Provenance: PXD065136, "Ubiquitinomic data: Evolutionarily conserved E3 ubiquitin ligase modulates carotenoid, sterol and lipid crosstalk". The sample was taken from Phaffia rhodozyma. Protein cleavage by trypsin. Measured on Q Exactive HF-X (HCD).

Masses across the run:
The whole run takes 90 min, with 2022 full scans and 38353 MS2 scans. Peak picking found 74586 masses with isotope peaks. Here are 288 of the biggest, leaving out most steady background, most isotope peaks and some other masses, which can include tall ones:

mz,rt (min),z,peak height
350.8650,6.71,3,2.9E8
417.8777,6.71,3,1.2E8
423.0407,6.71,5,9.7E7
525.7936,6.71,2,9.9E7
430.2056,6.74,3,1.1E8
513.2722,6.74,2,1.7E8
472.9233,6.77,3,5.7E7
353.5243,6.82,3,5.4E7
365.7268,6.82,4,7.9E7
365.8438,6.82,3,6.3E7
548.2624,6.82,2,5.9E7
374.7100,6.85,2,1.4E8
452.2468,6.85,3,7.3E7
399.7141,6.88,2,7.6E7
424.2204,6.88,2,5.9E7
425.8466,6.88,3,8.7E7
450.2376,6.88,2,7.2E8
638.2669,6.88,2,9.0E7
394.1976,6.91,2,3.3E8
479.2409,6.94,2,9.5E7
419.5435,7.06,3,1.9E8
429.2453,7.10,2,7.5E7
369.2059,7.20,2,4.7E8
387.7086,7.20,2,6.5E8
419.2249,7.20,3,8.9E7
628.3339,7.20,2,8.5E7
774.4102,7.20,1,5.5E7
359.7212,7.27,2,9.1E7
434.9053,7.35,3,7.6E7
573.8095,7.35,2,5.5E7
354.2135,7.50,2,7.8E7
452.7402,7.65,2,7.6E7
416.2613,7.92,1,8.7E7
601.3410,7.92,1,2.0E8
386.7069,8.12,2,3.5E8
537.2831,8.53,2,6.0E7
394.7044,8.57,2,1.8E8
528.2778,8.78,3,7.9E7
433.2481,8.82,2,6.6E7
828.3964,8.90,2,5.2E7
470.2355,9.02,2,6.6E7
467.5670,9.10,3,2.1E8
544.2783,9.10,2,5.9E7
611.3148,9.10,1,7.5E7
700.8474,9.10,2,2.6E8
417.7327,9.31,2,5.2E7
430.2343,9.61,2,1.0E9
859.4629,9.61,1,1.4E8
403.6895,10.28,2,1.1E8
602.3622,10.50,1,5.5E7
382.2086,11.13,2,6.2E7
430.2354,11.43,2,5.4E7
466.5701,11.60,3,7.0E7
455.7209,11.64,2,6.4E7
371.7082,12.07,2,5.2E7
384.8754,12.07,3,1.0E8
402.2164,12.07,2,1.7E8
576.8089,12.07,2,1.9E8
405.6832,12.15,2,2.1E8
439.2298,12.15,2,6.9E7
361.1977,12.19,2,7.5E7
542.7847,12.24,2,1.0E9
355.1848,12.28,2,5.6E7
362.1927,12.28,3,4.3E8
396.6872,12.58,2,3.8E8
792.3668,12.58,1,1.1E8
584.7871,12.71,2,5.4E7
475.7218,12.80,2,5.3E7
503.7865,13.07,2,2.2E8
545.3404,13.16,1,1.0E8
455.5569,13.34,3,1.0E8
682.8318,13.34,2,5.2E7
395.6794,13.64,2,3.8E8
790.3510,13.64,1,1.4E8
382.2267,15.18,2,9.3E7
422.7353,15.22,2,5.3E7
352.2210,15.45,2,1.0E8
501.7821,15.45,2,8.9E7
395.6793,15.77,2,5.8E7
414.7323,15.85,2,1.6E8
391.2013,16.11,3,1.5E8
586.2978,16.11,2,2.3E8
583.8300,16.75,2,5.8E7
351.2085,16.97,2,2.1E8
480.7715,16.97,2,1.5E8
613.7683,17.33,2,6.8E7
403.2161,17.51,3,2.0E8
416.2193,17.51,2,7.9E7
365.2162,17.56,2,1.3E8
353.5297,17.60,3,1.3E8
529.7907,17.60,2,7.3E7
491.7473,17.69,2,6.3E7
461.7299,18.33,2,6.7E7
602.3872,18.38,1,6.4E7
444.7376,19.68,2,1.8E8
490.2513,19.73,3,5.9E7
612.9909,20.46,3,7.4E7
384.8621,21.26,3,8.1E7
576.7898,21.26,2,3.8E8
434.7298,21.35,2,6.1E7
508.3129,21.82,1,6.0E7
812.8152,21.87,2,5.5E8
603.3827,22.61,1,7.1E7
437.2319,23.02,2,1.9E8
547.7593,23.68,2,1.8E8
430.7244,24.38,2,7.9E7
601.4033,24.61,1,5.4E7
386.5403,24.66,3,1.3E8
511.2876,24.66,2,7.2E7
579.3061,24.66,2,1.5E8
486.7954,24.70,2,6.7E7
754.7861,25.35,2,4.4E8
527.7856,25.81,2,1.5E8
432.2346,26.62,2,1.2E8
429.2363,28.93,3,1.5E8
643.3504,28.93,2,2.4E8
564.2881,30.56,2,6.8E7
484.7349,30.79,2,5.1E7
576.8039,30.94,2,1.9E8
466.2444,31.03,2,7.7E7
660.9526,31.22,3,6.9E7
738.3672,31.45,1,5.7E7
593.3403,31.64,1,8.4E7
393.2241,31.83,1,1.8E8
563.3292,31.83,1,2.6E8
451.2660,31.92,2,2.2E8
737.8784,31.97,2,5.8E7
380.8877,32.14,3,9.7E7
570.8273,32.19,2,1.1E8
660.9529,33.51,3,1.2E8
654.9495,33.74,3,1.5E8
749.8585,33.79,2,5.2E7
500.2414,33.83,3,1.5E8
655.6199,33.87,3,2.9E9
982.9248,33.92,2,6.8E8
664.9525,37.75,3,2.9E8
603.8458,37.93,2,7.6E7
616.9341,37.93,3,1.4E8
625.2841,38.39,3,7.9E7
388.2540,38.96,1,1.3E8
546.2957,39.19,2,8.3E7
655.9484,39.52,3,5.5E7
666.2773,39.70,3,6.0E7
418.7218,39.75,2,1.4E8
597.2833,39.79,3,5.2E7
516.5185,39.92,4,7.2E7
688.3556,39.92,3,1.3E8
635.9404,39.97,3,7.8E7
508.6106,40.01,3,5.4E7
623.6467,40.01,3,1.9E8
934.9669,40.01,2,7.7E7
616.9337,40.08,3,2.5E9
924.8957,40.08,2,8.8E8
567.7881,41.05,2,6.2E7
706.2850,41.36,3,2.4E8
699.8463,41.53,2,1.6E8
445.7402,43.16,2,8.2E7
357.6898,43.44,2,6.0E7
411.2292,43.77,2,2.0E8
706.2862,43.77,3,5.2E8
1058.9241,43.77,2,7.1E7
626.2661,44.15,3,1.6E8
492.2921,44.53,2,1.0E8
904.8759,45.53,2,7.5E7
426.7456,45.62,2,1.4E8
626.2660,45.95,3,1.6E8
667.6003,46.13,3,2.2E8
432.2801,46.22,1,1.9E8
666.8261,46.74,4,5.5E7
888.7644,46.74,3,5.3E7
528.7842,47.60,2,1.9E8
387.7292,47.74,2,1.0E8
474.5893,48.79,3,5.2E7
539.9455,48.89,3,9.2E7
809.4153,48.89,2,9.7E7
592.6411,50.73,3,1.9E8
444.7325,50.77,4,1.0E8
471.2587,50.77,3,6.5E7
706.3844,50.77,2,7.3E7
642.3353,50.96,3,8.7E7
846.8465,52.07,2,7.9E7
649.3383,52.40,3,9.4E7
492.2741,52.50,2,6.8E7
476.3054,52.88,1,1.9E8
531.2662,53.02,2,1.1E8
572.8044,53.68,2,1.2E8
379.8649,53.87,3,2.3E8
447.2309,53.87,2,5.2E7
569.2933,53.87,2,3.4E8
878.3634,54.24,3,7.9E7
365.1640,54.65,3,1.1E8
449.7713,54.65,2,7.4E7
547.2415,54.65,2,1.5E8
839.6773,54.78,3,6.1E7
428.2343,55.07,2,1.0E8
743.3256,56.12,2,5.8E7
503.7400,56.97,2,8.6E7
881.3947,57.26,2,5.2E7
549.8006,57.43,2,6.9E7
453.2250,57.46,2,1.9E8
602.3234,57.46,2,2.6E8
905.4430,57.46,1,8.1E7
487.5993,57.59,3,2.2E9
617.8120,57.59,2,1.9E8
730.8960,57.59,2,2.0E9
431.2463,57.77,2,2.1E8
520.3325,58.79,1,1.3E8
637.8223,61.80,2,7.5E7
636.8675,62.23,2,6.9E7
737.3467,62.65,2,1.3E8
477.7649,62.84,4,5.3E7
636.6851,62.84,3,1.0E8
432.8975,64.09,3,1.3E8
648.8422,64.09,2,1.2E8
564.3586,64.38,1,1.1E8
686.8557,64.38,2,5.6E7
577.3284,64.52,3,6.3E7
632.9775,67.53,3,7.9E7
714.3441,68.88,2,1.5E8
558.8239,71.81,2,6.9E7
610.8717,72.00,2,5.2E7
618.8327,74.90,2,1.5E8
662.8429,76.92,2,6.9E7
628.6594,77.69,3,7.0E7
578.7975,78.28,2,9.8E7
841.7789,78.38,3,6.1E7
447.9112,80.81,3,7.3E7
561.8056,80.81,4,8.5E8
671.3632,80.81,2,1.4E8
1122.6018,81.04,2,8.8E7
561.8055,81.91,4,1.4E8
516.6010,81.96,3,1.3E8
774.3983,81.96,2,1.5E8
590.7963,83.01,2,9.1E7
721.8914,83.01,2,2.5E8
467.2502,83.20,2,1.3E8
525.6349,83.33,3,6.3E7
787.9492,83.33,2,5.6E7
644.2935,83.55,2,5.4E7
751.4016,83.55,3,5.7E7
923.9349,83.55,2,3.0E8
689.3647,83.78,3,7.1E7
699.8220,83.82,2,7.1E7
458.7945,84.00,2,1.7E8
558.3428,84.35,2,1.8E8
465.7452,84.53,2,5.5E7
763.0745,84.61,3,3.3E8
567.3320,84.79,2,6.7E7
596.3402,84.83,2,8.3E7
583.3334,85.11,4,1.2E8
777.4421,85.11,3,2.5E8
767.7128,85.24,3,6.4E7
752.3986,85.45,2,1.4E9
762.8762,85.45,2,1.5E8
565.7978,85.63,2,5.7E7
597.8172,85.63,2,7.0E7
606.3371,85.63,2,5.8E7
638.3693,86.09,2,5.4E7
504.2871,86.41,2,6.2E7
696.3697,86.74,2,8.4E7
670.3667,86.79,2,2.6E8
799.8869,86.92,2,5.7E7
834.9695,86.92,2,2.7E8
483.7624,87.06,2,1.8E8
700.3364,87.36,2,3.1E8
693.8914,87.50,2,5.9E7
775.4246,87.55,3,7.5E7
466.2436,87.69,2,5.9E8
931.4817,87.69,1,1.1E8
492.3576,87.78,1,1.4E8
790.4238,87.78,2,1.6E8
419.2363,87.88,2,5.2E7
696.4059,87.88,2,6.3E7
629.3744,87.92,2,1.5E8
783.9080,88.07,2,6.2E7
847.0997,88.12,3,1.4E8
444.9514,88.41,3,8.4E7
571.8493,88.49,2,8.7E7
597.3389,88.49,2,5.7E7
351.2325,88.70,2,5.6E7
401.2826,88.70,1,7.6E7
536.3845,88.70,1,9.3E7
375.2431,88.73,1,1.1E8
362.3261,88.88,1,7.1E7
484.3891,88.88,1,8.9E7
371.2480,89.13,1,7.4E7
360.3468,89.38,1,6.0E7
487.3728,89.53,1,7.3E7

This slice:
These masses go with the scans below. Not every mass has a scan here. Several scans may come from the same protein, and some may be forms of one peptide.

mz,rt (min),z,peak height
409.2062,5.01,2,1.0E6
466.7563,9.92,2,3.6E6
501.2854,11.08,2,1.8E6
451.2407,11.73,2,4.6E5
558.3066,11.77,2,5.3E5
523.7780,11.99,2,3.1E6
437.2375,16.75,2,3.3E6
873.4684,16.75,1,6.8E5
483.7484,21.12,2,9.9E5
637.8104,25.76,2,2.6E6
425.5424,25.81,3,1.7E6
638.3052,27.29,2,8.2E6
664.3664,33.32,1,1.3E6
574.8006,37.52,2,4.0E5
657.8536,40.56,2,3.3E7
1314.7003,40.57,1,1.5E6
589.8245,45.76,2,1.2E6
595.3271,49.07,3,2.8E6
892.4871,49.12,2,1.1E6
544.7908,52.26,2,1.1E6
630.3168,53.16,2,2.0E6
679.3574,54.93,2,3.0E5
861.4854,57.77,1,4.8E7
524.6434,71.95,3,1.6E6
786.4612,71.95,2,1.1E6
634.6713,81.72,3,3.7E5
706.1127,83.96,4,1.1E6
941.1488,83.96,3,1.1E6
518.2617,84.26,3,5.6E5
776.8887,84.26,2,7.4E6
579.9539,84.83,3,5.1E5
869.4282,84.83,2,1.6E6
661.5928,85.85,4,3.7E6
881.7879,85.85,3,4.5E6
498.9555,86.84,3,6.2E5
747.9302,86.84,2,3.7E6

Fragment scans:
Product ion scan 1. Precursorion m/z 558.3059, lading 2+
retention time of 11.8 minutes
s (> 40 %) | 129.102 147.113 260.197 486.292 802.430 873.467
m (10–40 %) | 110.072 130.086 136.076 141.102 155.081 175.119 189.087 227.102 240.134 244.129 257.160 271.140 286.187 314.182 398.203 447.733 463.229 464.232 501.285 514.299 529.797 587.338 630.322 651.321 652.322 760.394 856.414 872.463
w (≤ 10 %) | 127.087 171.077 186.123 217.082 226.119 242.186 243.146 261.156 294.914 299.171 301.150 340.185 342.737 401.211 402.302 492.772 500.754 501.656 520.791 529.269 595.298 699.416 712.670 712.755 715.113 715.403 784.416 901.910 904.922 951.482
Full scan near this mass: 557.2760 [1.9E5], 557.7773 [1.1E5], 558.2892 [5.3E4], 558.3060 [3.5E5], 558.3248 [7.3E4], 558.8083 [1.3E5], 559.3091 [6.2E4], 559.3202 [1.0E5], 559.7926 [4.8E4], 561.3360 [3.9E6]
Peptide candidates:
1. K(+114.04)ASQTPELK [99%]
Ions assigned:
y1	147.113
y2	260.197
y4	486.292
y5	587.338
y6	715.403
y7	802.430
y8	873.467
b2	314.182
b3	401.211
b4	529.269
b5	630.322
b7	856.414
y1-H2O	129.102
y1-NH3	130.086
y2-H2O	242.186
y7-H2O	784.416
b8-H2O	951.482
a2	286.187
internal PE	227.102
internal PEL	340.185

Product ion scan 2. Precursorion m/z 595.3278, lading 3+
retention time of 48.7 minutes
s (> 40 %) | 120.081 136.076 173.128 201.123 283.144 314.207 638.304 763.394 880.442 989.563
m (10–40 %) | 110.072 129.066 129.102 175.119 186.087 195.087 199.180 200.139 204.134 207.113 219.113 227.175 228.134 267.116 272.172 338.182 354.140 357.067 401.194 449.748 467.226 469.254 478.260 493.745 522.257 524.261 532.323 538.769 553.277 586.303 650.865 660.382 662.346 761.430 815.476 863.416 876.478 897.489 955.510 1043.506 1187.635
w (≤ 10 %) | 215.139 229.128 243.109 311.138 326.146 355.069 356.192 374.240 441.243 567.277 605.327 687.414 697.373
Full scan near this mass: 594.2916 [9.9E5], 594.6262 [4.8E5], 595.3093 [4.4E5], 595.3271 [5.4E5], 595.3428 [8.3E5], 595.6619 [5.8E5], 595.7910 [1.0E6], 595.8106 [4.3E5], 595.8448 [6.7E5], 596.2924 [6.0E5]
Peptide candidates:
1. GAGANIIPSSTGAAK(+114.04)AVGK [90%]
Ions assigned:
y2	204.134
y4	374.240
y6	687.414
y8	815.476
y12	1187.635
y13 2+	650.865
b2	129.066
b3	186.087
y1-H2O	129.102
b5-NH3	354.140
b6-NH3	467.226
Likely also present: TVLITGSSGGIGK [z=2] - b2 201.123, b3 314.207, y7 605.327, y8 662.346, y9 763.394, y10 876.478, y11 989.563

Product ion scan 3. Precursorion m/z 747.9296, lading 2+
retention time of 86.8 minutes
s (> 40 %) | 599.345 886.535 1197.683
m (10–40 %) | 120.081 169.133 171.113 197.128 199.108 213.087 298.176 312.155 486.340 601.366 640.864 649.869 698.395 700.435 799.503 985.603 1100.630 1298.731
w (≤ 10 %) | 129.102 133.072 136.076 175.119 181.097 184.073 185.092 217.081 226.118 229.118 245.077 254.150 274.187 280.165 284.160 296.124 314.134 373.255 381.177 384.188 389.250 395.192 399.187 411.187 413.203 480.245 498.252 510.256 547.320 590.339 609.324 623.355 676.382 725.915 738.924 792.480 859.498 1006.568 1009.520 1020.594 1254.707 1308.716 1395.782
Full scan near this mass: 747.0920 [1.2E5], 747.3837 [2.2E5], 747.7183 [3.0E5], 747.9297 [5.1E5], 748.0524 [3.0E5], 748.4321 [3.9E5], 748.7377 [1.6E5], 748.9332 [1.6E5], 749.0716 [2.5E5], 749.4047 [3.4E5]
Peptide candidates:
1. VPTPDVSVVDLVVR [99%]
Ions assigned:
y1	175.119
y2	274.187
y3	373.255
y4	486.340
y5	601.366
y6	700.435
y7	799.503
y8	886.535
y9	985.603
y10	1100.630
y11	1197.683
y11 2+	599.345
y12	1298.731
y12 2+	649.869
y13	1395.782
y13 2+	698.395
b2	197.128
b3	298.176
b5	510.256
b6	609.324
b10	1009.520
y11-H2O 2+	590.339
y12-H2O 2+	640.864
b3-H2O	280.165
a2	169.133
p-H2O 2+	738.924
internal PT-CO	171.113
internal PT-H2O	181.097
internal PD-CO	185.092
internal PT	199.108
internal PD	213.087
internal DL	229.118
internal TPD-H2O	296.124
internal PDV	312.155
internal TPD	314.134
internal PDVS	399.187
internal PTPD	411.187
internal TPDV	413.203
internal PDVSV	498.252

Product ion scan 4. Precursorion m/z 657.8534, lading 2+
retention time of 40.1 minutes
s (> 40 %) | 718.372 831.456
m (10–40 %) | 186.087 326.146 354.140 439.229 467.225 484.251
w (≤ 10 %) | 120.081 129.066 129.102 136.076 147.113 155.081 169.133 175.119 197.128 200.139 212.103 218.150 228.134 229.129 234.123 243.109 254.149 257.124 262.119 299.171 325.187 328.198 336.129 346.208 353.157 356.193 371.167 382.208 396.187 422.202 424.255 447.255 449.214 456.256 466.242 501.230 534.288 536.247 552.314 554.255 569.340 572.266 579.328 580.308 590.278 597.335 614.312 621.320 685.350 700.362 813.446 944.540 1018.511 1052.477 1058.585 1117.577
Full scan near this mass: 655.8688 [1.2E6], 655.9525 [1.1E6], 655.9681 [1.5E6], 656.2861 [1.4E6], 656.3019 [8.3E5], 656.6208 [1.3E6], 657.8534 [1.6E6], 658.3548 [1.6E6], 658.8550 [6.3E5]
Against scan 2, the neutral mass is about 469.27 Da lighter. Shared peaks include scan 2's b2 and b3. Shifted by that mass: that scan's y6 to 218.150 (y2 here), y8 to 346.208 (y4 here), y12 to 718.372 (y8 here).
Peptide candidates:
1. GAGANIIPSSTGAAK [99%]
Ions assigned:
y1	147.113
y2	218.150
y4	346.208
y5	447.255
y6	534.288
y7	621.320
y8	718.372
y9	831.456
y10	944.540
y11	1058.585
b2	129.066
b3	186.087
b4	257.124
b5	371.167
b6	484.251
b7	597.335
y1-H2O	129.102
y2-H2O	200.139
y4-H2O	328.198
y8-H2O	700.362
y9-H2O	813.446
b5-H2O	353.157
b5-NH3	354.140
b6-H2O	466.242
b6-NH3	467.225
b7-H2O	579.328
b7-NH3	580.308
a4	229.129
a6	456.256
a7	569.340
internal NI	228.134
internal GAN	243.109
internal ANI	299.171
internal GANI	356.193
internal PSSTGA	501.230

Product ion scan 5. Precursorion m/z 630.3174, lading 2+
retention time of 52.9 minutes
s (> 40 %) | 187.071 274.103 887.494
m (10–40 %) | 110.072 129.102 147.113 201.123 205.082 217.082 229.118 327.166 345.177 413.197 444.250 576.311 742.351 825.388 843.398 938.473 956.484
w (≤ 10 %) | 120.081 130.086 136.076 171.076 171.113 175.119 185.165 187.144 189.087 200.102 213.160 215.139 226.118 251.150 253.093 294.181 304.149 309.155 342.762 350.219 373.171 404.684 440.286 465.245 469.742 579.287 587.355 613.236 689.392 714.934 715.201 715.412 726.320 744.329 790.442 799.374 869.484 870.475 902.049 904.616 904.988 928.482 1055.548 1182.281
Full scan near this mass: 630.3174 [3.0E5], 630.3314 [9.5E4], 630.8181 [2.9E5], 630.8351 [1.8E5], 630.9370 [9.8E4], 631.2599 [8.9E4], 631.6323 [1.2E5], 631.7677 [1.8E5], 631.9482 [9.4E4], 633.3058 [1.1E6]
Peptide candidates:
1. VIHDNYTIVEG [99%]
Ions assigned:
y2	205.082
y3	304.149
b2	213.160
b3	350.219
b4	465.245
b5	579.287
b6	742.351
b7	843.398
b8	956.484
b9	1055.548
y2-H2O	187.071
b7-H2O	825.388
b7-H2O 2+	413.197
b8-H2O	938.473
b8-H2O 2+	469.742
a2	185.165
a8	928.482
immonium H	110.072
immonium Y	136.076

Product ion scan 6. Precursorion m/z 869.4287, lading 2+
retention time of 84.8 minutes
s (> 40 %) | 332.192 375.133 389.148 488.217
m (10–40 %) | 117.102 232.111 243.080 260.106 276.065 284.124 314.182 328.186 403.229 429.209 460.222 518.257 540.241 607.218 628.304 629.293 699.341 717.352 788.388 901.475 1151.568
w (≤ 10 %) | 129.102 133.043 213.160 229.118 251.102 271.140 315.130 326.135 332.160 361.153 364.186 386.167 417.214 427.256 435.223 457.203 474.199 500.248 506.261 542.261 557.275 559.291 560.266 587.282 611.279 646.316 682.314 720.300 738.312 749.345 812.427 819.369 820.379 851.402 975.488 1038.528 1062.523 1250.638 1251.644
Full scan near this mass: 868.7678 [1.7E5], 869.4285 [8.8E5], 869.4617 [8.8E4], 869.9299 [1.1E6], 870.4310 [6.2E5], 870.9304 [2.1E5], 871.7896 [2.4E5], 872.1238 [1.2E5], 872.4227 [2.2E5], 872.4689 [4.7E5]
Peptide candidates:
1. VC(+57.02)DLVSYIAAQDAK(+114.04)A [99%]
Ions assigned:
y2	332.192
y3	403.229
y4	518.257
y5	646.316
y6	717.352
y7	788.388
y8	901.475
y10	1151.568
y11	1250.638
b2	260.106
b3	375.133
b4	488.217
b5	587.282
y2-H2O	314.182
y4-H2O	500.248
y5-H2O	628.304
y5-NH3	629.293
y6-H2O	699.341
b7-H2O	819.369
a2	232.111
a4	460.222
a5	559.291
internal LV	213.160
internal DL	229.118
internal SY	251.102
internal AAQ	271.140
internal C(+57.02)D	276.065
internal AQD	315.130
internal DLV	328.186
internal SYI	364.186
internal AAQD	386.167
internal C(+57.02)DL	389.148
internal DAK(+114.04)	429.209
internal SYIA	435.223
immonium C(cam)	133.043
y11 13C	1251.644

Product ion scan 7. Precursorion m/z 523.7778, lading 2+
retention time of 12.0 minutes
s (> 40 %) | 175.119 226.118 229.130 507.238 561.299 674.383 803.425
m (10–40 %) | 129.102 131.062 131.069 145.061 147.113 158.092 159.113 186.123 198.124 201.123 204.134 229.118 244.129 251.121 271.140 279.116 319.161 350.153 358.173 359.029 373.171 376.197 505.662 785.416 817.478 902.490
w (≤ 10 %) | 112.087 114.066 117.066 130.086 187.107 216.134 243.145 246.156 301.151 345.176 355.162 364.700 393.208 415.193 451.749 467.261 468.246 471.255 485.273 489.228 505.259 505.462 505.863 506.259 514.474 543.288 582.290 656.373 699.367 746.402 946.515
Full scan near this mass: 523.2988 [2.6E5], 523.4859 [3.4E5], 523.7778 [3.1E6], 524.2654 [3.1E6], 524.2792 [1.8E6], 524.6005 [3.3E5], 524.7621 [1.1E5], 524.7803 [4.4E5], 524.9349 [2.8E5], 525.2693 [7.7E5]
Peptide candidates:
1. GSVEIK(+114.04)DGK [99%]
Ions assigned:
y1	147.113
y2	204.134
y3	319.161
y4	561.299
y5	674.383
y6	803.425
y7	902.490
y7 2+	451.749
b2	145.061
b3	244.129
b4	373.171
b6 2+	364.700
y1-H2O	129.102
y1-NH3	130.086
y2-H2O	186.123
y2-NH3	187.107
y3-H2O	301.151
y4-H2O	543.288
y5-H2O	656.373
y6-H2O	785.416
y6-H2O 2+	393.208
b3-H2O	226.118
b4-H2O	355.162
b5-H2O	468.246
a2	117.066
a3	216.134
a4	345.176
internal VE-CO	201.123
internal VE	229.118
internal K(+114.04)D	358.173
internal K(+114.04)DG	415.193
internal EIK(+114.04)-H2O	467.261
internal IK(+114.04)D	471.255
internal EIK(+114.04)	485.273

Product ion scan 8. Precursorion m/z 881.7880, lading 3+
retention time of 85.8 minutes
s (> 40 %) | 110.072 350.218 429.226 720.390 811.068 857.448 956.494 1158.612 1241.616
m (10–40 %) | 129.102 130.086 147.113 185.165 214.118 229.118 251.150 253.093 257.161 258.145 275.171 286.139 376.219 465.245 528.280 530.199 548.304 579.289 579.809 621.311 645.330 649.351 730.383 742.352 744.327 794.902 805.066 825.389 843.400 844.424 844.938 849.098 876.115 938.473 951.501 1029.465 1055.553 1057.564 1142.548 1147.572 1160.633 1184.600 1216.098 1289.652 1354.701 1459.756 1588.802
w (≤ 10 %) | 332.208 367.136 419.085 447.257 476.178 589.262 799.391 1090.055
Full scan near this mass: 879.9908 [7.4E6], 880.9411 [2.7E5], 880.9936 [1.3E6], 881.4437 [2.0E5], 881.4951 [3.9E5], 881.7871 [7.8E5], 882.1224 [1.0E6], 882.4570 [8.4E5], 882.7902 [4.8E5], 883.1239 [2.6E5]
Compared with scan 5, the neutral mass is about 1383.72 Da heavier. Shared peaks include scan 5's b3, b4, b5, b6, b7 and b9. Shifted by that mass: that scan's y2 to 1588.802 (y15 here).
Peptide candidates:
1. VIHDNYTIVEGLMTTVHATTATQK [99%]
Ions assigned:
y1	147.113
y2	275.171
y3	376.219
y4	447.257
y5	548.304
y6	649.351
y7	720.390
y8	857.448
y8 2+	429.226
y10	1057.564
y11	1158.612
y11 2+	579.809
y12	1289.652
y12 2+	645.330
y14	1459.756
y14 2+	730.383
y15	1588.802
y15 2+	794.902
y18 2+	951.501
y20 2+	1090.055
y21 2+	1147.572
y22 2+	1216.098
y22 3+	811.068
b3	350.218
b4	465.245
b5	579.289
b6	742.352
b7	843.400
b9	1055.553
b9 2+	528.280
b10	1184.600
b11	1241.616
b11 2+	621.311
b12	1354.701
b15 2+	844.424
y1-H2O	129.102
y1-NH3	130.086
y2-H2O	257.161
y2-NH3	258.145
b3-H2O	332.208
b7-H2O	825.389
b8-H2O	938.473
a2	185.165
p-NH3 3+	876.115
internal VE	229.118
internal IH	251.150
internal HD	253.093
internal VEG	286.139
internal HDN	367.136
internal HDNY	530.199
immonium H	110.072

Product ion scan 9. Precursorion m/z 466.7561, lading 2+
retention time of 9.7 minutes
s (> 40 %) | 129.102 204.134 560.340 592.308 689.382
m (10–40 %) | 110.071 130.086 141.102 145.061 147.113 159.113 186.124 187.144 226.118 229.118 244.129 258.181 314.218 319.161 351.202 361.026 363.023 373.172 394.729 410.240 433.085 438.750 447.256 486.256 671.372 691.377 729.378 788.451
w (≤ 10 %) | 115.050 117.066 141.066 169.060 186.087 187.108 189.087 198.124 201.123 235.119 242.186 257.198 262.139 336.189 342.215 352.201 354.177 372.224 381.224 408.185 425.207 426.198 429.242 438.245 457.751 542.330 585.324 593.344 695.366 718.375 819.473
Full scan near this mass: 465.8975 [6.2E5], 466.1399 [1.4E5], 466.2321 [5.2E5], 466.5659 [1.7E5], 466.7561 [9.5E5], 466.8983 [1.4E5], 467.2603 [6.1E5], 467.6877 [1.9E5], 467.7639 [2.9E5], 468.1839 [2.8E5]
Relative to scan 7, this peptide measures about 114.04 Da lighter. Shared peaks include scan 7's b2, b3, b4, y1, y2 and y3. Shifted by that mass, divided by the ion's charge: scan 7's y4 to 447.256, y5 to 560.340, y6 to 689.382, y7 to 788.451, y7 2+ to 394.729.
Peptide candidates:
1. GSVEIKDGK [99%]
Ions assigned:
y1	147.113
y2	204.134
y3	319.161
y4	447.256
y5	560.340
y6	689.382
y7	788.451
y7 2+	394.729
y8 2+	438.245
b2	145.061
b3	244.129
b4	373.172
b5	486.256
b7	729.378
y1-H2O	129.102
y1-NH3	130.086
y2-H2O	186.124
y2-NH3	187.108
y4-H2O	429.242
y5-H2O	542.330
y6-H2O	671.372
y6-H2O 2+	336.189
b3-H2O	226.118
a2	117.066
p-H2O 2+	457.751
internal VE-CO	201.123
internal VE	229.118
internal IK	242.186

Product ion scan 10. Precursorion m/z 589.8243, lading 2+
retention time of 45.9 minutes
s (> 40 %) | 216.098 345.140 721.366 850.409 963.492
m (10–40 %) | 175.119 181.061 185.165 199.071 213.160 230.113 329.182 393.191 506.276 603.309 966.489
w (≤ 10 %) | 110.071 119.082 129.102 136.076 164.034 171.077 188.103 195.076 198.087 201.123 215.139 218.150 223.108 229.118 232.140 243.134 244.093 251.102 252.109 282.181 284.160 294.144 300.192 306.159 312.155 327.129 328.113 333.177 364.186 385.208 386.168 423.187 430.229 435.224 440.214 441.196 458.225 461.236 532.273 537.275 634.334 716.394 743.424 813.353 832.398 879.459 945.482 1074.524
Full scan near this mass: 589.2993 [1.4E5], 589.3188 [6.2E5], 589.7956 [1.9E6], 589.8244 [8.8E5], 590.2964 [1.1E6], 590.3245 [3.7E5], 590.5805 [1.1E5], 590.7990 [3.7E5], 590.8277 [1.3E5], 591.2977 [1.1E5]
Peptide candidates:
1. LVSYIAAQDAK [99%]
Ions assigned:
y2	218.150
y3	333.177
y4	461.236
y5	532.273
y6	603.309
y7	716.394
y8	879.459
y9	966.489
b2	213.160
b3	300.192
y1-H2O	129.102
y2-NH3	201.123
b3-H2O	282.181
a2	185.165
immonium Y	136.076

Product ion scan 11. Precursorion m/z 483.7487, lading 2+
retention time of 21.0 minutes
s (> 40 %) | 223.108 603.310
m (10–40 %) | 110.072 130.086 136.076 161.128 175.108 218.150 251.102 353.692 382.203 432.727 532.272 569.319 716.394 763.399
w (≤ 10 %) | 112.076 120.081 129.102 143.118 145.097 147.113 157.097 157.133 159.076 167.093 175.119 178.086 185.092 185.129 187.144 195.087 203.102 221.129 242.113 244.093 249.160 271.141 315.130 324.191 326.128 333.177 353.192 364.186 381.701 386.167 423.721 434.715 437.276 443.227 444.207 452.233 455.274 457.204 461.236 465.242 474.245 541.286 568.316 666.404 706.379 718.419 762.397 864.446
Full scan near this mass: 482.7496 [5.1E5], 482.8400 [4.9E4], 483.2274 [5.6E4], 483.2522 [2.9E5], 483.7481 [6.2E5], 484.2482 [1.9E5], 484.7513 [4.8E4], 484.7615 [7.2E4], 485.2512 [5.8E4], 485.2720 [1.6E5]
Compared with scan 10, this peptide measures about 212.15 Da lighter. Shared peaks include scan 10's y2, y3, y4, y5, y6 and y7.
Peptide candidates:
1. SYIAAQDAK [99%]
Ions assigned:
y1	147.113
y2	218.150
y3	333.177
y4	461.236
y5	532.272
y6	603.310
y7	716.394
b2	251.102
b3	364.186
y1-H2O	129.102
y1-NH3	130.086
y4-H2O	443.227
y4-NH3	444.207
a2	223.108
internal IA-CO	157.133
internal IA	185.129
internal QD	244.093
internal AAQ	271.141
internal AQD	315.130
internal AAQD	386.167
immonium Y	136.076

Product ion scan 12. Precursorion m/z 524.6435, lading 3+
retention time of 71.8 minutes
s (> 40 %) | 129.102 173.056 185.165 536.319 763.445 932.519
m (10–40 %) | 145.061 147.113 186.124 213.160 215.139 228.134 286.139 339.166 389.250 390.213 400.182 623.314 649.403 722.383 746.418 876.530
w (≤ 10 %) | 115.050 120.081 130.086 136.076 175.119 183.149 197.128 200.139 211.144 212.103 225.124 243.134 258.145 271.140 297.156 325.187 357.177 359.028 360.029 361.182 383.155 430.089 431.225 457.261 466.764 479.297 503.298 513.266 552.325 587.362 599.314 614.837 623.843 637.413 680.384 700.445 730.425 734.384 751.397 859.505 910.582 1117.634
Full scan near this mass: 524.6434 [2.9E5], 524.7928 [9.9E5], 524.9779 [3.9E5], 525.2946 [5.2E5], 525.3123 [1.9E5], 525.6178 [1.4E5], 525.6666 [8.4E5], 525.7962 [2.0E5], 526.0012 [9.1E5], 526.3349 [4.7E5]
Peptide candidates:
1. LVIEGKPIVVYGER [99%]
Ions assigned:
y1	175.119
y3	361.182
y5	623.314
y6	722.383
y8	932.519
y8 2+	466.764
y10	1117.634
y11 2+	623.843
y12 2+	680.384
b2	213.160
y11-H2O 2+	614.837
a2	185.165
immonium Y	136.076

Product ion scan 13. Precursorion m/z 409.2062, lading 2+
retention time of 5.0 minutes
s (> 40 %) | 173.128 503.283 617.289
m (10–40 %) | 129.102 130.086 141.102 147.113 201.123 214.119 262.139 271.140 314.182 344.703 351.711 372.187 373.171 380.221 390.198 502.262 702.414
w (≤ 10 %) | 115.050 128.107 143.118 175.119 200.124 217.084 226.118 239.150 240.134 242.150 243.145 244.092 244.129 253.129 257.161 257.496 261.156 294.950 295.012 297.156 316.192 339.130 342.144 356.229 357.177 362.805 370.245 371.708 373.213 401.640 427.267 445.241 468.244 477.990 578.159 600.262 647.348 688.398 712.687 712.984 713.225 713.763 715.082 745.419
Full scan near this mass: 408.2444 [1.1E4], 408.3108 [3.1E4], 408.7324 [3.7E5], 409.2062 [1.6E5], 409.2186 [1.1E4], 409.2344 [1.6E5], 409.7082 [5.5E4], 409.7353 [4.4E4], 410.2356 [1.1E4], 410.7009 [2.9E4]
Peptide candidates:
1. TVDGPSNK [99%]
Ions assigned:
y1	147.113
y2	261.156
y4	445.241
y5	502.262
y6	617.289
b2	201.123
b4	373.171
y1-H2O	129.102
y1-NH3	130.086
y2-H2O	243.145
y2-NH3	244.129
y4-H2O 2+	214.119
y6-NH3	600.262
a2	173.128

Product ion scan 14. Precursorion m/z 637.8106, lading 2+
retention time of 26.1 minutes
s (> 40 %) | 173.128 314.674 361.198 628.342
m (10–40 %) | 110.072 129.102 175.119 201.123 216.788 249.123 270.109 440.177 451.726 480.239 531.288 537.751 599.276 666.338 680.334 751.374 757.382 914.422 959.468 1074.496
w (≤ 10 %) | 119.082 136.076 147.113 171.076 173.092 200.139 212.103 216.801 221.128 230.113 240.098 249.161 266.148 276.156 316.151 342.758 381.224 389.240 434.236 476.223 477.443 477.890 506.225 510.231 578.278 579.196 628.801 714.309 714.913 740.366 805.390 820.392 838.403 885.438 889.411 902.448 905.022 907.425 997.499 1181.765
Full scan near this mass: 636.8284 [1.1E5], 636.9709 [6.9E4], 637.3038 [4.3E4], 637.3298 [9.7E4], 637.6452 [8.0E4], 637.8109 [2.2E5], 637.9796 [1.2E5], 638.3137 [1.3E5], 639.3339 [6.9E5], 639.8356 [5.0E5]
Against scan 13, the neutral mass is about 457.21 Da heavier. The peaks in common include scan 13's b2. Shifted by that mass: that scan's y4 to 902.448 (y7 here), y5 to 959.468 (y8 here), y6 to 1074.496 (y9 here).
Peptide candidates:
1. TVDGPSNKDWR [99%]
Ions assigned:
y1	175.119
y2	361.198
y3	476.223
y6	805.390
y7	902.448
y7 2+	451.726
y8	959.468
y8 2+	480.239
y9	1074.496
y9 2+	537.751
b2	201.123
b3	316.151
b9	914.422
y10-H2O 2+	578.278
a2	173.128
p-H2O 2+	628.801
internal DGP	270.109

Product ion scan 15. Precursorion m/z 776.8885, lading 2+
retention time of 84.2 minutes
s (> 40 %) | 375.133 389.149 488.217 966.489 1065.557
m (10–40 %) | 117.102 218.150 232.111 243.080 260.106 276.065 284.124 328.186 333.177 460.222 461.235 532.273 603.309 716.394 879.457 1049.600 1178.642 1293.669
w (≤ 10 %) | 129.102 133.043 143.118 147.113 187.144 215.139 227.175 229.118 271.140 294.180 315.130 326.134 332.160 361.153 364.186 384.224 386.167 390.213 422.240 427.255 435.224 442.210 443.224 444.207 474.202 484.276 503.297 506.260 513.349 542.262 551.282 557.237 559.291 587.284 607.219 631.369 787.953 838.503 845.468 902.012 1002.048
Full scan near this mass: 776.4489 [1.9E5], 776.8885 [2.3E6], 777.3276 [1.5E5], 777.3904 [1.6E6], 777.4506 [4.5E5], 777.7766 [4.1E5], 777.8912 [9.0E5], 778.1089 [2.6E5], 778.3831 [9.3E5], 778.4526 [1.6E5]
Relative to scan 10, the neutral mass is about 374.13 Da heavier. Shared peaks include scan 10's y2, y3, y4, y5, y6, y7, y8 and y9. Shifted by that mass: that scan's b2 to 587.284 (b5 here).
Peptide candidates:
1. VC(+57.02)DLVSYIAAQDAK [99%]
Ions assigned:
y1	147.113
y2	218.150
y3	333.177
y4	461.235
y5	532.273
y6	603.309
y7	716.394
y8	879.457
y9	966.489
y10	1065.557
y11	1178.642
y12	1293.669
b2	260.106
b3	375.133
b4	488.217
b5	587.284
y1-H2O	129.102
y4-H2O	443.224
y4-NH3	444.207
a2	232.111
a4	460.222
a5	559.291
internal DL	229.118
internal AAQ	271.140
internal C(+57.02)D	276.065
internal AQD	315.130
internal DLV	328.186
internal SYI	364.186
internal IAAQ	384.224
internal AAQD	386.167
internal C(+57.02)DL	389.149
internal SYIA	435.224
immonium C(cam)	133.043

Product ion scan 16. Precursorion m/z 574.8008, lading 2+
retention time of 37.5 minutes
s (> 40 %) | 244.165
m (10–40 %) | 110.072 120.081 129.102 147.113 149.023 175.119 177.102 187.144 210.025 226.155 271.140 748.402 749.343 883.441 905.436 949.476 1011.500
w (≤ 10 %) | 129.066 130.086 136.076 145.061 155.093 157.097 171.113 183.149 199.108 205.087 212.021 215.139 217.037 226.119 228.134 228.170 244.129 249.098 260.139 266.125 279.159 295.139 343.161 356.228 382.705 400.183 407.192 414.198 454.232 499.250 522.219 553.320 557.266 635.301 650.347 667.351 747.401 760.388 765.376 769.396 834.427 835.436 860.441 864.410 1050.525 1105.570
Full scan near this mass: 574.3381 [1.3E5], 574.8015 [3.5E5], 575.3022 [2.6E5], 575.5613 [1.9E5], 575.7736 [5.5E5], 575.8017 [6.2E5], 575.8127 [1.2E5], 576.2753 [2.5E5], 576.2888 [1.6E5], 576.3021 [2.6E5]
Peptide candidates:
1. GVNLDKYDPK [99%]
Ions assigned:
y1	147.113
y2	244.165
y5	650.347
y6	765.376
b2	157.097
b3	271.140
b5	499.250
b8	905.436
y1-NH3	130.086
y2-H2O	226.155
a2	129.102
internal NLD	343.161
internal DKY	407.192
internal DKYD	522.219
immonium Y	136.076

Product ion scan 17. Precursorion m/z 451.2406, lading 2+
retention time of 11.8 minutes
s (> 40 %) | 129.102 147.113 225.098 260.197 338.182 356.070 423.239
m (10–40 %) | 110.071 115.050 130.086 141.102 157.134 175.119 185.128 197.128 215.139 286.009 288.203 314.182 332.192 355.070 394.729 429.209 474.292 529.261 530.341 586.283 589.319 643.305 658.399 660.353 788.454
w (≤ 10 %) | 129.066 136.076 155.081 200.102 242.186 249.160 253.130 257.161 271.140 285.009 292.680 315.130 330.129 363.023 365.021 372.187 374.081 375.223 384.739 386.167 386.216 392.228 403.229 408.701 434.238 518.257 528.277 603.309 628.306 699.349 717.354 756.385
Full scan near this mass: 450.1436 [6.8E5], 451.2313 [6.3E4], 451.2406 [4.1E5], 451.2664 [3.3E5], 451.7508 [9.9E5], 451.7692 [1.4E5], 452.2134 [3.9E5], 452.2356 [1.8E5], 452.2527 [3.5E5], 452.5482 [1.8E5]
Against scan 6, the neutral mass is about 836.38 Da lighter. Recurring here: that scan's y2, y3, y4 and y6.
Peptide candidates:
1. IAAQDAK(+114.04)A [70%]
Ions assigned:
y2	332.192
y3	403.229
y4	518.257
y6	717.354
b2	185.128
y2-H2O	314.182
y5-H2O	628.306
a2	157.134

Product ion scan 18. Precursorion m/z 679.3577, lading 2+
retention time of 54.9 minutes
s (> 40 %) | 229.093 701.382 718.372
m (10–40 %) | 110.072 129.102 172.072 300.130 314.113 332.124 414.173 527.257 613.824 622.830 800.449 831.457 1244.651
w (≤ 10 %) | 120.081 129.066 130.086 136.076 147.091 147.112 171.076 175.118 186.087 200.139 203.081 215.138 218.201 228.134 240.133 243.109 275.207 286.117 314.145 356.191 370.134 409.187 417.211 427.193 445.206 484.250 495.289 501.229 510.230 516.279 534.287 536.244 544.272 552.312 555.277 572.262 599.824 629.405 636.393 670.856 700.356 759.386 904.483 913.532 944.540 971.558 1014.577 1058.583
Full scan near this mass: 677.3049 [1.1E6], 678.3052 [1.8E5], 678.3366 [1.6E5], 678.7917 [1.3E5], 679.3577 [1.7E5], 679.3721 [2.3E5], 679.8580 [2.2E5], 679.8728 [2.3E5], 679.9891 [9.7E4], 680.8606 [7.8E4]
Relative to scan 4, the neutral mass is about 43.01 Da heavier. Recurring here: scan 4's y1, y6, y8, y9, y10 and y11. Shifted by that mass: scan 4's b2 to 172.072, b3 to 229.093, b4 to 300.130, b5 to 414.173, b6 to 527.257.
Peptide candidates:
1. (+43.01)-GAGANIIPSSTGAAK [90%]
Ions assigned:
y1	147.112
y6	534.287
y8	718.372
y9	831.457
y10	944.540
y11	1058.583
b2	172.072
b3	229.093
b4	300.130
b5	414.173
b6	527.257
y1-H2O	129.102
y1-NH3	130.086
y2-H2O	200.139
y6-H2O	516.279
y8-H2O	700.356
b6-NH3	510.230
internal AG	129.066
internal AN	186.087
internal NI	228.134
internal GAN	243.109
internal AGAN	314.145
internal GANI	356.191
internal PSSTGA	501.229

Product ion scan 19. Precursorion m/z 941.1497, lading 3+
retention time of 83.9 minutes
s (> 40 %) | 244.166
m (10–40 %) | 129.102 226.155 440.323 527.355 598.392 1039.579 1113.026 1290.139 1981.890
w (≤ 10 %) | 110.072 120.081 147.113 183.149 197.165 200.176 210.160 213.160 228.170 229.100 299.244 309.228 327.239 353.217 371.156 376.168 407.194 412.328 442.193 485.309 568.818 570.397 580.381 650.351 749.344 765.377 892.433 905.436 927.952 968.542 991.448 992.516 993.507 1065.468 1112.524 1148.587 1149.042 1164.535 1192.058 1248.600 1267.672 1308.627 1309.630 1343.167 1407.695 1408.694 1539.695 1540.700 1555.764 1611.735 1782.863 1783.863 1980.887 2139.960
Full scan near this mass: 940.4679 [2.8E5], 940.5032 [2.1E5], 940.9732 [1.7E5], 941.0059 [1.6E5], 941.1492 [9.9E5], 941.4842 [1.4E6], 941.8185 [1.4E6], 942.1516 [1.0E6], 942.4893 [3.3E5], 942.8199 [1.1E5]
Relative to scan 16, this peptide measures about 1672.84 Da heavier. The peaks in common include that scan's y1, y2, y5 and y6.
Peptide candidates:
1. KVVISAPSADAPMFVC(+57.02)GVNLDKYDPK [99%]
Ions assigned:
y1	147.113
y2	244.166
y5	650.351
y6	765.377
y10	1148.587
y11	1308.627
y12	1407.695
y15	1782.863
y20 2+	1112.524
b2	228.170
b3	327.239
b4	440.323
b5	527.355
b6	598.392
b10	968.542
b11	1039.579
b12 2+	568.818
b13	1267.672
y1-H2O	129.102
y2-H2O	226.155
b2-H2O	210.160
b3-H2O	309.228
b6-H2O	580.381
a2	200.176
a3	299.244
a4	412.328
a6	570.397
internal VI	213.160
internal PM	229.100
internal PSAD	371.156
internal PMF	376.168
internal DKY	407.194
internal PSADA	442.193
immonium F	120.081
y11 13C	1309.630
y12 13C	1408.694

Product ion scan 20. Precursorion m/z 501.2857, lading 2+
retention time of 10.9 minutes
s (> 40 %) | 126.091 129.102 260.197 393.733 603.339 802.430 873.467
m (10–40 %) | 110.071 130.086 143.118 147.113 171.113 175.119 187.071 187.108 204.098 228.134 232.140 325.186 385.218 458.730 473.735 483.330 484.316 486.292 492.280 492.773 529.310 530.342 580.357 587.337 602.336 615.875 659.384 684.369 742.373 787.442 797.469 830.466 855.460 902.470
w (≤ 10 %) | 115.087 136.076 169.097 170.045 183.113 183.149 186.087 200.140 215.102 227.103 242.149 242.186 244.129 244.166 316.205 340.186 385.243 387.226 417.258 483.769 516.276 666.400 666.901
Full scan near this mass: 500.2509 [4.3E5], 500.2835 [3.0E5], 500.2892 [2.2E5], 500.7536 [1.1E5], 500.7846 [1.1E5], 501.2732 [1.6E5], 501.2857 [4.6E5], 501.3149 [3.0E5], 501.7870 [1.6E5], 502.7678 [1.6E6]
Against scan 1, the neutral mass is about 114.04 Da lighter. The peaks in common include that scan's y1, y2, y4, y5, y7 and y8. Moved by the same mass: scan 1's b2 to 200.140, b5 to 516.276, b7 to 742.373.
Peptide candidates:
1. KASQTPELK [99%]
Ions assigned:
y1	147.113
y2	260.197
y4	486.292
y5	587.337
y7	802.430
y8	873.467
b2	200.140
b5	516.276
b7	742.373
b8	855.460
y1-H2O	129.102
y1-NH3	130.086
y2-H2O	242.186
b2-NH3	183.113
p-H2O 2+	492.280
p-NH3 2+	492.773
internal PEL	340.186

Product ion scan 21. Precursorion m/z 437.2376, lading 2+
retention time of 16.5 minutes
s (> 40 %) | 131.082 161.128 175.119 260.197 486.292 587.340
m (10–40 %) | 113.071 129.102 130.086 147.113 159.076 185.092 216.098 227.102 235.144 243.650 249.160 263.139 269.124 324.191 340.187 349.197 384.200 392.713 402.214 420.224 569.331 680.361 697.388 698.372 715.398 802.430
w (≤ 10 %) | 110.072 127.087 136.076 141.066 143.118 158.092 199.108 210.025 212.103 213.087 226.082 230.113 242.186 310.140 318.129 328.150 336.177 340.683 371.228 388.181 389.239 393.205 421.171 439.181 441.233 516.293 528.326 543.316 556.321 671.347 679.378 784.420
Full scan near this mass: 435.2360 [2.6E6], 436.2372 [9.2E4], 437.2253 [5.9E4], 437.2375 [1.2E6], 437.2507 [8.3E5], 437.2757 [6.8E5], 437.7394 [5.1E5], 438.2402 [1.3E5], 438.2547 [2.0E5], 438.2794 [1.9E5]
Against scan 20, the neutral mass is about 128.10 Da lighter. Shared peaks include scan 20's y1, y2, y4, y5 and y7. Moved by the same mass: scan 20's b5 to 388.181 (b4 here).
Peptide candidates:
1. ASQTPELK [99%]
Ions assigned:
y1	147.113
y2	260.197
y3	389.239
y4	486.292
y4 2+	243.650
y5	587.340
y6	715.398
y7	802.430
b2	159.076
b4	388.181
y1-H2O	129.102
y1-NH3	130.086
y2-H2O	242.186
y3-H2O	371.228
y5-H2O	569.331
y6-H2O	697.388
y6-NH3	698.372
y6-H2O 2+	349.197
y7-H2O	784.420
y7-H2O 2+	392.713
y7-NH3 2+	393.205
b2-H2O	141.066
b3-H2O	269.124
a2	131.082
internal TP	199.108
internal QT-H2O	212.103
internal SQ	216.098
internal PE	227.102
internal QT	230.113
internal TPE-H2O	310.140
internal TPE	328.150
internal PEL	340.187
internal TPEL	441.233

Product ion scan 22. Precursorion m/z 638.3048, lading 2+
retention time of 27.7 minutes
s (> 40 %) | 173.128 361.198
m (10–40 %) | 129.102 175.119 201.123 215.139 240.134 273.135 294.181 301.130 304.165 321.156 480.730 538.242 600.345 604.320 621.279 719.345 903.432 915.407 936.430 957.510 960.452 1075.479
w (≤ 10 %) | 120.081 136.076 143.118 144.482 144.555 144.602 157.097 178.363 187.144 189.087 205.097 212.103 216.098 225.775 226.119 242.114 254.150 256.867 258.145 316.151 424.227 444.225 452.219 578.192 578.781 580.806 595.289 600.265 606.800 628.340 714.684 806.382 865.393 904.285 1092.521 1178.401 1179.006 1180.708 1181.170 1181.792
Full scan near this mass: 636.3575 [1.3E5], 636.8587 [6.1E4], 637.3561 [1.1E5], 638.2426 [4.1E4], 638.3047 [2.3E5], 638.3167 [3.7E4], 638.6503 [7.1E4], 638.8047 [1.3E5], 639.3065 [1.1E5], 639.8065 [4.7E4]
Against scan 14, the neutral mass is about 0.99 Da heavier. Recurring here: that scan's b2, b3, y1 and y2. Moved by the same mass, divided by the ion's charge: that scan's b9 to 915.407, y6 to 806.382, y7 to 903.432, y7 2+ to 452.219, y8 to 960.452.
Peptide candidates:
1. TVDGPSN(+0.98)KDWR [99%]
Ions assigned:
y1	175.119
y2	361.198
y4	604.320
y5	719.345
y6	806.382
y7	903.432
y7 2+	452.219
y8	960.452
y8 2+	480.730
y9	1075.479
y9 2+	538.242
b2	201.123
b3	316.151
b9	915.407
a2	173.128
internal GPS	242.114

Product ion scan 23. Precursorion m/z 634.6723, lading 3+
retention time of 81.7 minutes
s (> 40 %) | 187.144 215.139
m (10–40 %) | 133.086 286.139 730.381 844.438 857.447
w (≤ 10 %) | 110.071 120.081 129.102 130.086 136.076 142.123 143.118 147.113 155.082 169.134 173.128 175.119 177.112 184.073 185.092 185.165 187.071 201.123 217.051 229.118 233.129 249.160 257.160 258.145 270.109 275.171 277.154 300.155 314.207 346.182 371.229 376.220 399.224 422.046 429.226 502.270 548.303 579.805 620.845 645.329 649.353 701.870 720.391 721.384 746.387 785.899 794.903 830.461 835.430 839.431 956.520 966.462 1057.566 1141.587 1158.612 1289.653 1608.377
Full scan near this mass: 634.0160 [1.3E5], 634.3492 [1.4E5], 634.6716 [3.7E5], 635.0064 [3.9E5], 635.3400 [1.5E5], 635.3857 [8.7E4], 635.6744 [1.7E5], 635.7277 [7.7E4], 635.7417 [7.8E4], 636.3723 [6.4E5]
Against scan 8, this peptide measures about 741.35 Da lighter. The peaks in common include scan 8's y8 2+, y10, y11, y11 2+, y12, y12 2+, y14 2+ and y15 2+. Moved by the same mass: scan 8's b9 to 314.207 (b3 here).
Peptide candidates:
1. TIVEGLMTTVHATTATQK [99%]
Ions assigned:
y1	147.113
y2	275.171
y3	376.220
y5	548.303
y6	649.353
y7	720.391
y8	857.447
y8 2+	429.226
y9	956.520
y10	1057.566
y11	1158.612
y11 2+	579.805
y12	1289.653
y12 2+	645.329
y13 2+	701.870
y14 2+	730.381
y15 2+	794.903
y16 2+	844.438
b2	215.139
b3	314.207
y1-H2O	129.102
y1-NH3	130.086
y2-H2O	257.160
y2-NH3	258.145
y8-H2O	839.431
y11-NH3	1141.587
y14-H2O 2+	721.384
y15-H2O 2+	785.899
y16-H2O 2+	835.430
a2	187.144
internal TV-CO	173.128
internal EG	187.071
internal TV	201.123
internal VE	229.118
internal VEG	286.139
internal EGL	300.155
internal LMT	346.182
internal IVEG	399.224
immonium H	110.071

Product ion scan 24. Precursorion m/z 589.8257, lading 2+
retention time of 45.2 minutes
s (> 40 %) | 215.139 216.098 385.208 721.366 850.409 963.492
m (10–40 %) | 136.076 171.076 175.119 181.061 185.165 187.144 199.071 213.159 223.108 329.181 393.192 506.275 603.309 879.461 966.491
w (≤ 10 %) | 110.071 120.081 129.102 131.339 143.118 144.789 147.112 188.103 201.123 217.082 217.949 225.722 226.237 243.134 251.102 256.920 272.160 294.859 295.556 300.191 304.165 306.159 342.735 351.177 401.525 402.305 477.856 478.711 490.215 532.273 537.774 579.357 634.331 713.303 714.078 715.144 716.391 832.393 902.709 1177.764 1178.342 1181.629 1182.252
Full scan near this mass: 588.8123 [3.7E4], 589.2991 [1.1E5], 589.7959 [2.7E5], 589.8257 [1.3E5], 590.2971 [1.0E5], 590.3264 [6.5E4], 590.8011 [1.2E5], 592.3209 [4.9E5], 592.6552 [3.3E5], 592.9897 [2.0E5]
The same precursor as scan 10. Recurring here: scan 10's b2, b3, y5, y6, y7, y8 and y9.
Peptide candidates:
1. LVSYIAAQDAK [90%]
Ions assigned:
y1	147.112
y5	532.273
y6	603.309
y7	716.391
y8	879.461
y9	966.491
b2	213.159
b3	300.191
y1-H2O	129.102
y2-NH3	201.123
a2	185.165
immonium Y	136.076

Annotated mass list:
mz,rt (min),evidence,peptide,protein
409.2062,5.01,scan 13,TVDGPSNK,GPD
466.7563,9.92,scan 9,GSVEIKDGK,GPD
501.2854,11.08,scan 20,KASQTPELK,GPD
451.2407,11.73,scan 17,IAAQDAK(+114.04)A (uncertain),"GPD, if the peptide is right"
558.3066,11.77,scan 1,K(+114.04)ASQTPELK,GPD
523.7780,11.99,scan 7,GSVEIK(+114.04)DGK,GPD
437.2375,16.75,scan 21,ASQTPELK,GPD
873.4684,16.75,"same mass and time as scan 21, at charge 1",ASQTPELK,GPD
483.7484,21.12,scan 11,SYIAAQDAK,GPD
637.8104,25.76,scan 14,TVDGPSNKDWR,GPD
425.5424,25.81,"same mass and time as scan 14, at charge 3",TVDGPSNKDWR,GPD
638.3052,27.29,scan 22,TVDGPSN(+0.98)KDWR,GPD
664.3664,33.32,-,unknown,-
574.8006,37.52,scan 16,GVNLDKYDPK,GPD
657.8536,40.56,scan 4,GAGANIIPSSTGAAK,GPD
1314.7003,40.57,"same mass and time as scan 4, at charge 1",GAGANIIPSSTGAAK,GPD
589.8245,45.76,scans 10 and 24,LVSYIAAQDAK,GPD
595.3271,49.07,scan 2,GAGANIIPSSTGAAK(+114.04)AVGK,GPD
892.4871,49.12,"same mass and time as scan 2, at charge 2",GAGANIIPSSTGAAK(+114.04)AVGK,GPD
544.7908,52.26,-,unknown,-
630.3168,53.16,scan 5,VIHDNYTIVEG,GPD
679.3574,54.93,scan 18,(+43.01)-GAGANIIPSSTGAAK,GPD
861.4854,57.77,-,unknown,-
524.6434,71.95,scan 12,LVIEGKPIVVYGER,GPD
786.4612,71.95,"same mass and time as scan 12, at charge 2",LVIEGKPIVVYGER,GPD
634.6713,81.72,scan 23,TIVEGLMTTVHATTATQK,GPD
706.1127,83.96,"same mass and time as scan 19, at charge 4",KVVISAPSADAPMFVC(+57.02)GVNLDKYDPK,GPD
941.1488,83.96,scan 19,KVVISAPSADAPMFVC(+57.02)GVNLDKYDPK,GPD
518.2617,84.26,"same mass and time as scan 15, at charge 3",VC(+57.02)DLVSYIAAQDAK,GPD
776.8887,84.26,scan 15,VC(+57.02)DLVSYIAAQDAK,GPD
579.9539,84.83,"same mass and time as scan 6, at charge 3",VC(+57.02)DLVSYIAAQDAK(+114.04)A,GPD
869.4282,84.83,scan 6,VC(+57.02)DLVSYIAAQDAK(+114.04)A,GPD
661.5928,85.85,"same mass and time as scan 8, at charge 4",VIHDNYTIVEGLMTTVHATTATQK,GPD
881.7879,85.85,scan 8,VIHDNYTIVEGLMTTVHATTATQK,GPD
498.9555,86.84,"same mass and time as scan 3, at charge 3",VPTPDVSVVDLVVR,GPD
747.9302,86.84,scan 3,VPTPDVSVVDLVVR,GPD

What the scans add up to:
- Scans 1, 2, 3, 4, 5, 6, 7, 8, 9, 10, 11, 12, 13, 14, 15, 16, 18, 19, 20, 21, 22, 23 and 24: 18 peptides of Glyceraldehyde-3-phosphate dehydrogenase (GPD, O13507, Phaffia rhodozyma). These scans cover residues 57-79, 117-142, 162-196, 200-218, 234-247, 263-271 and 324-338 of its 338 residues. Scan 17 may belong here too.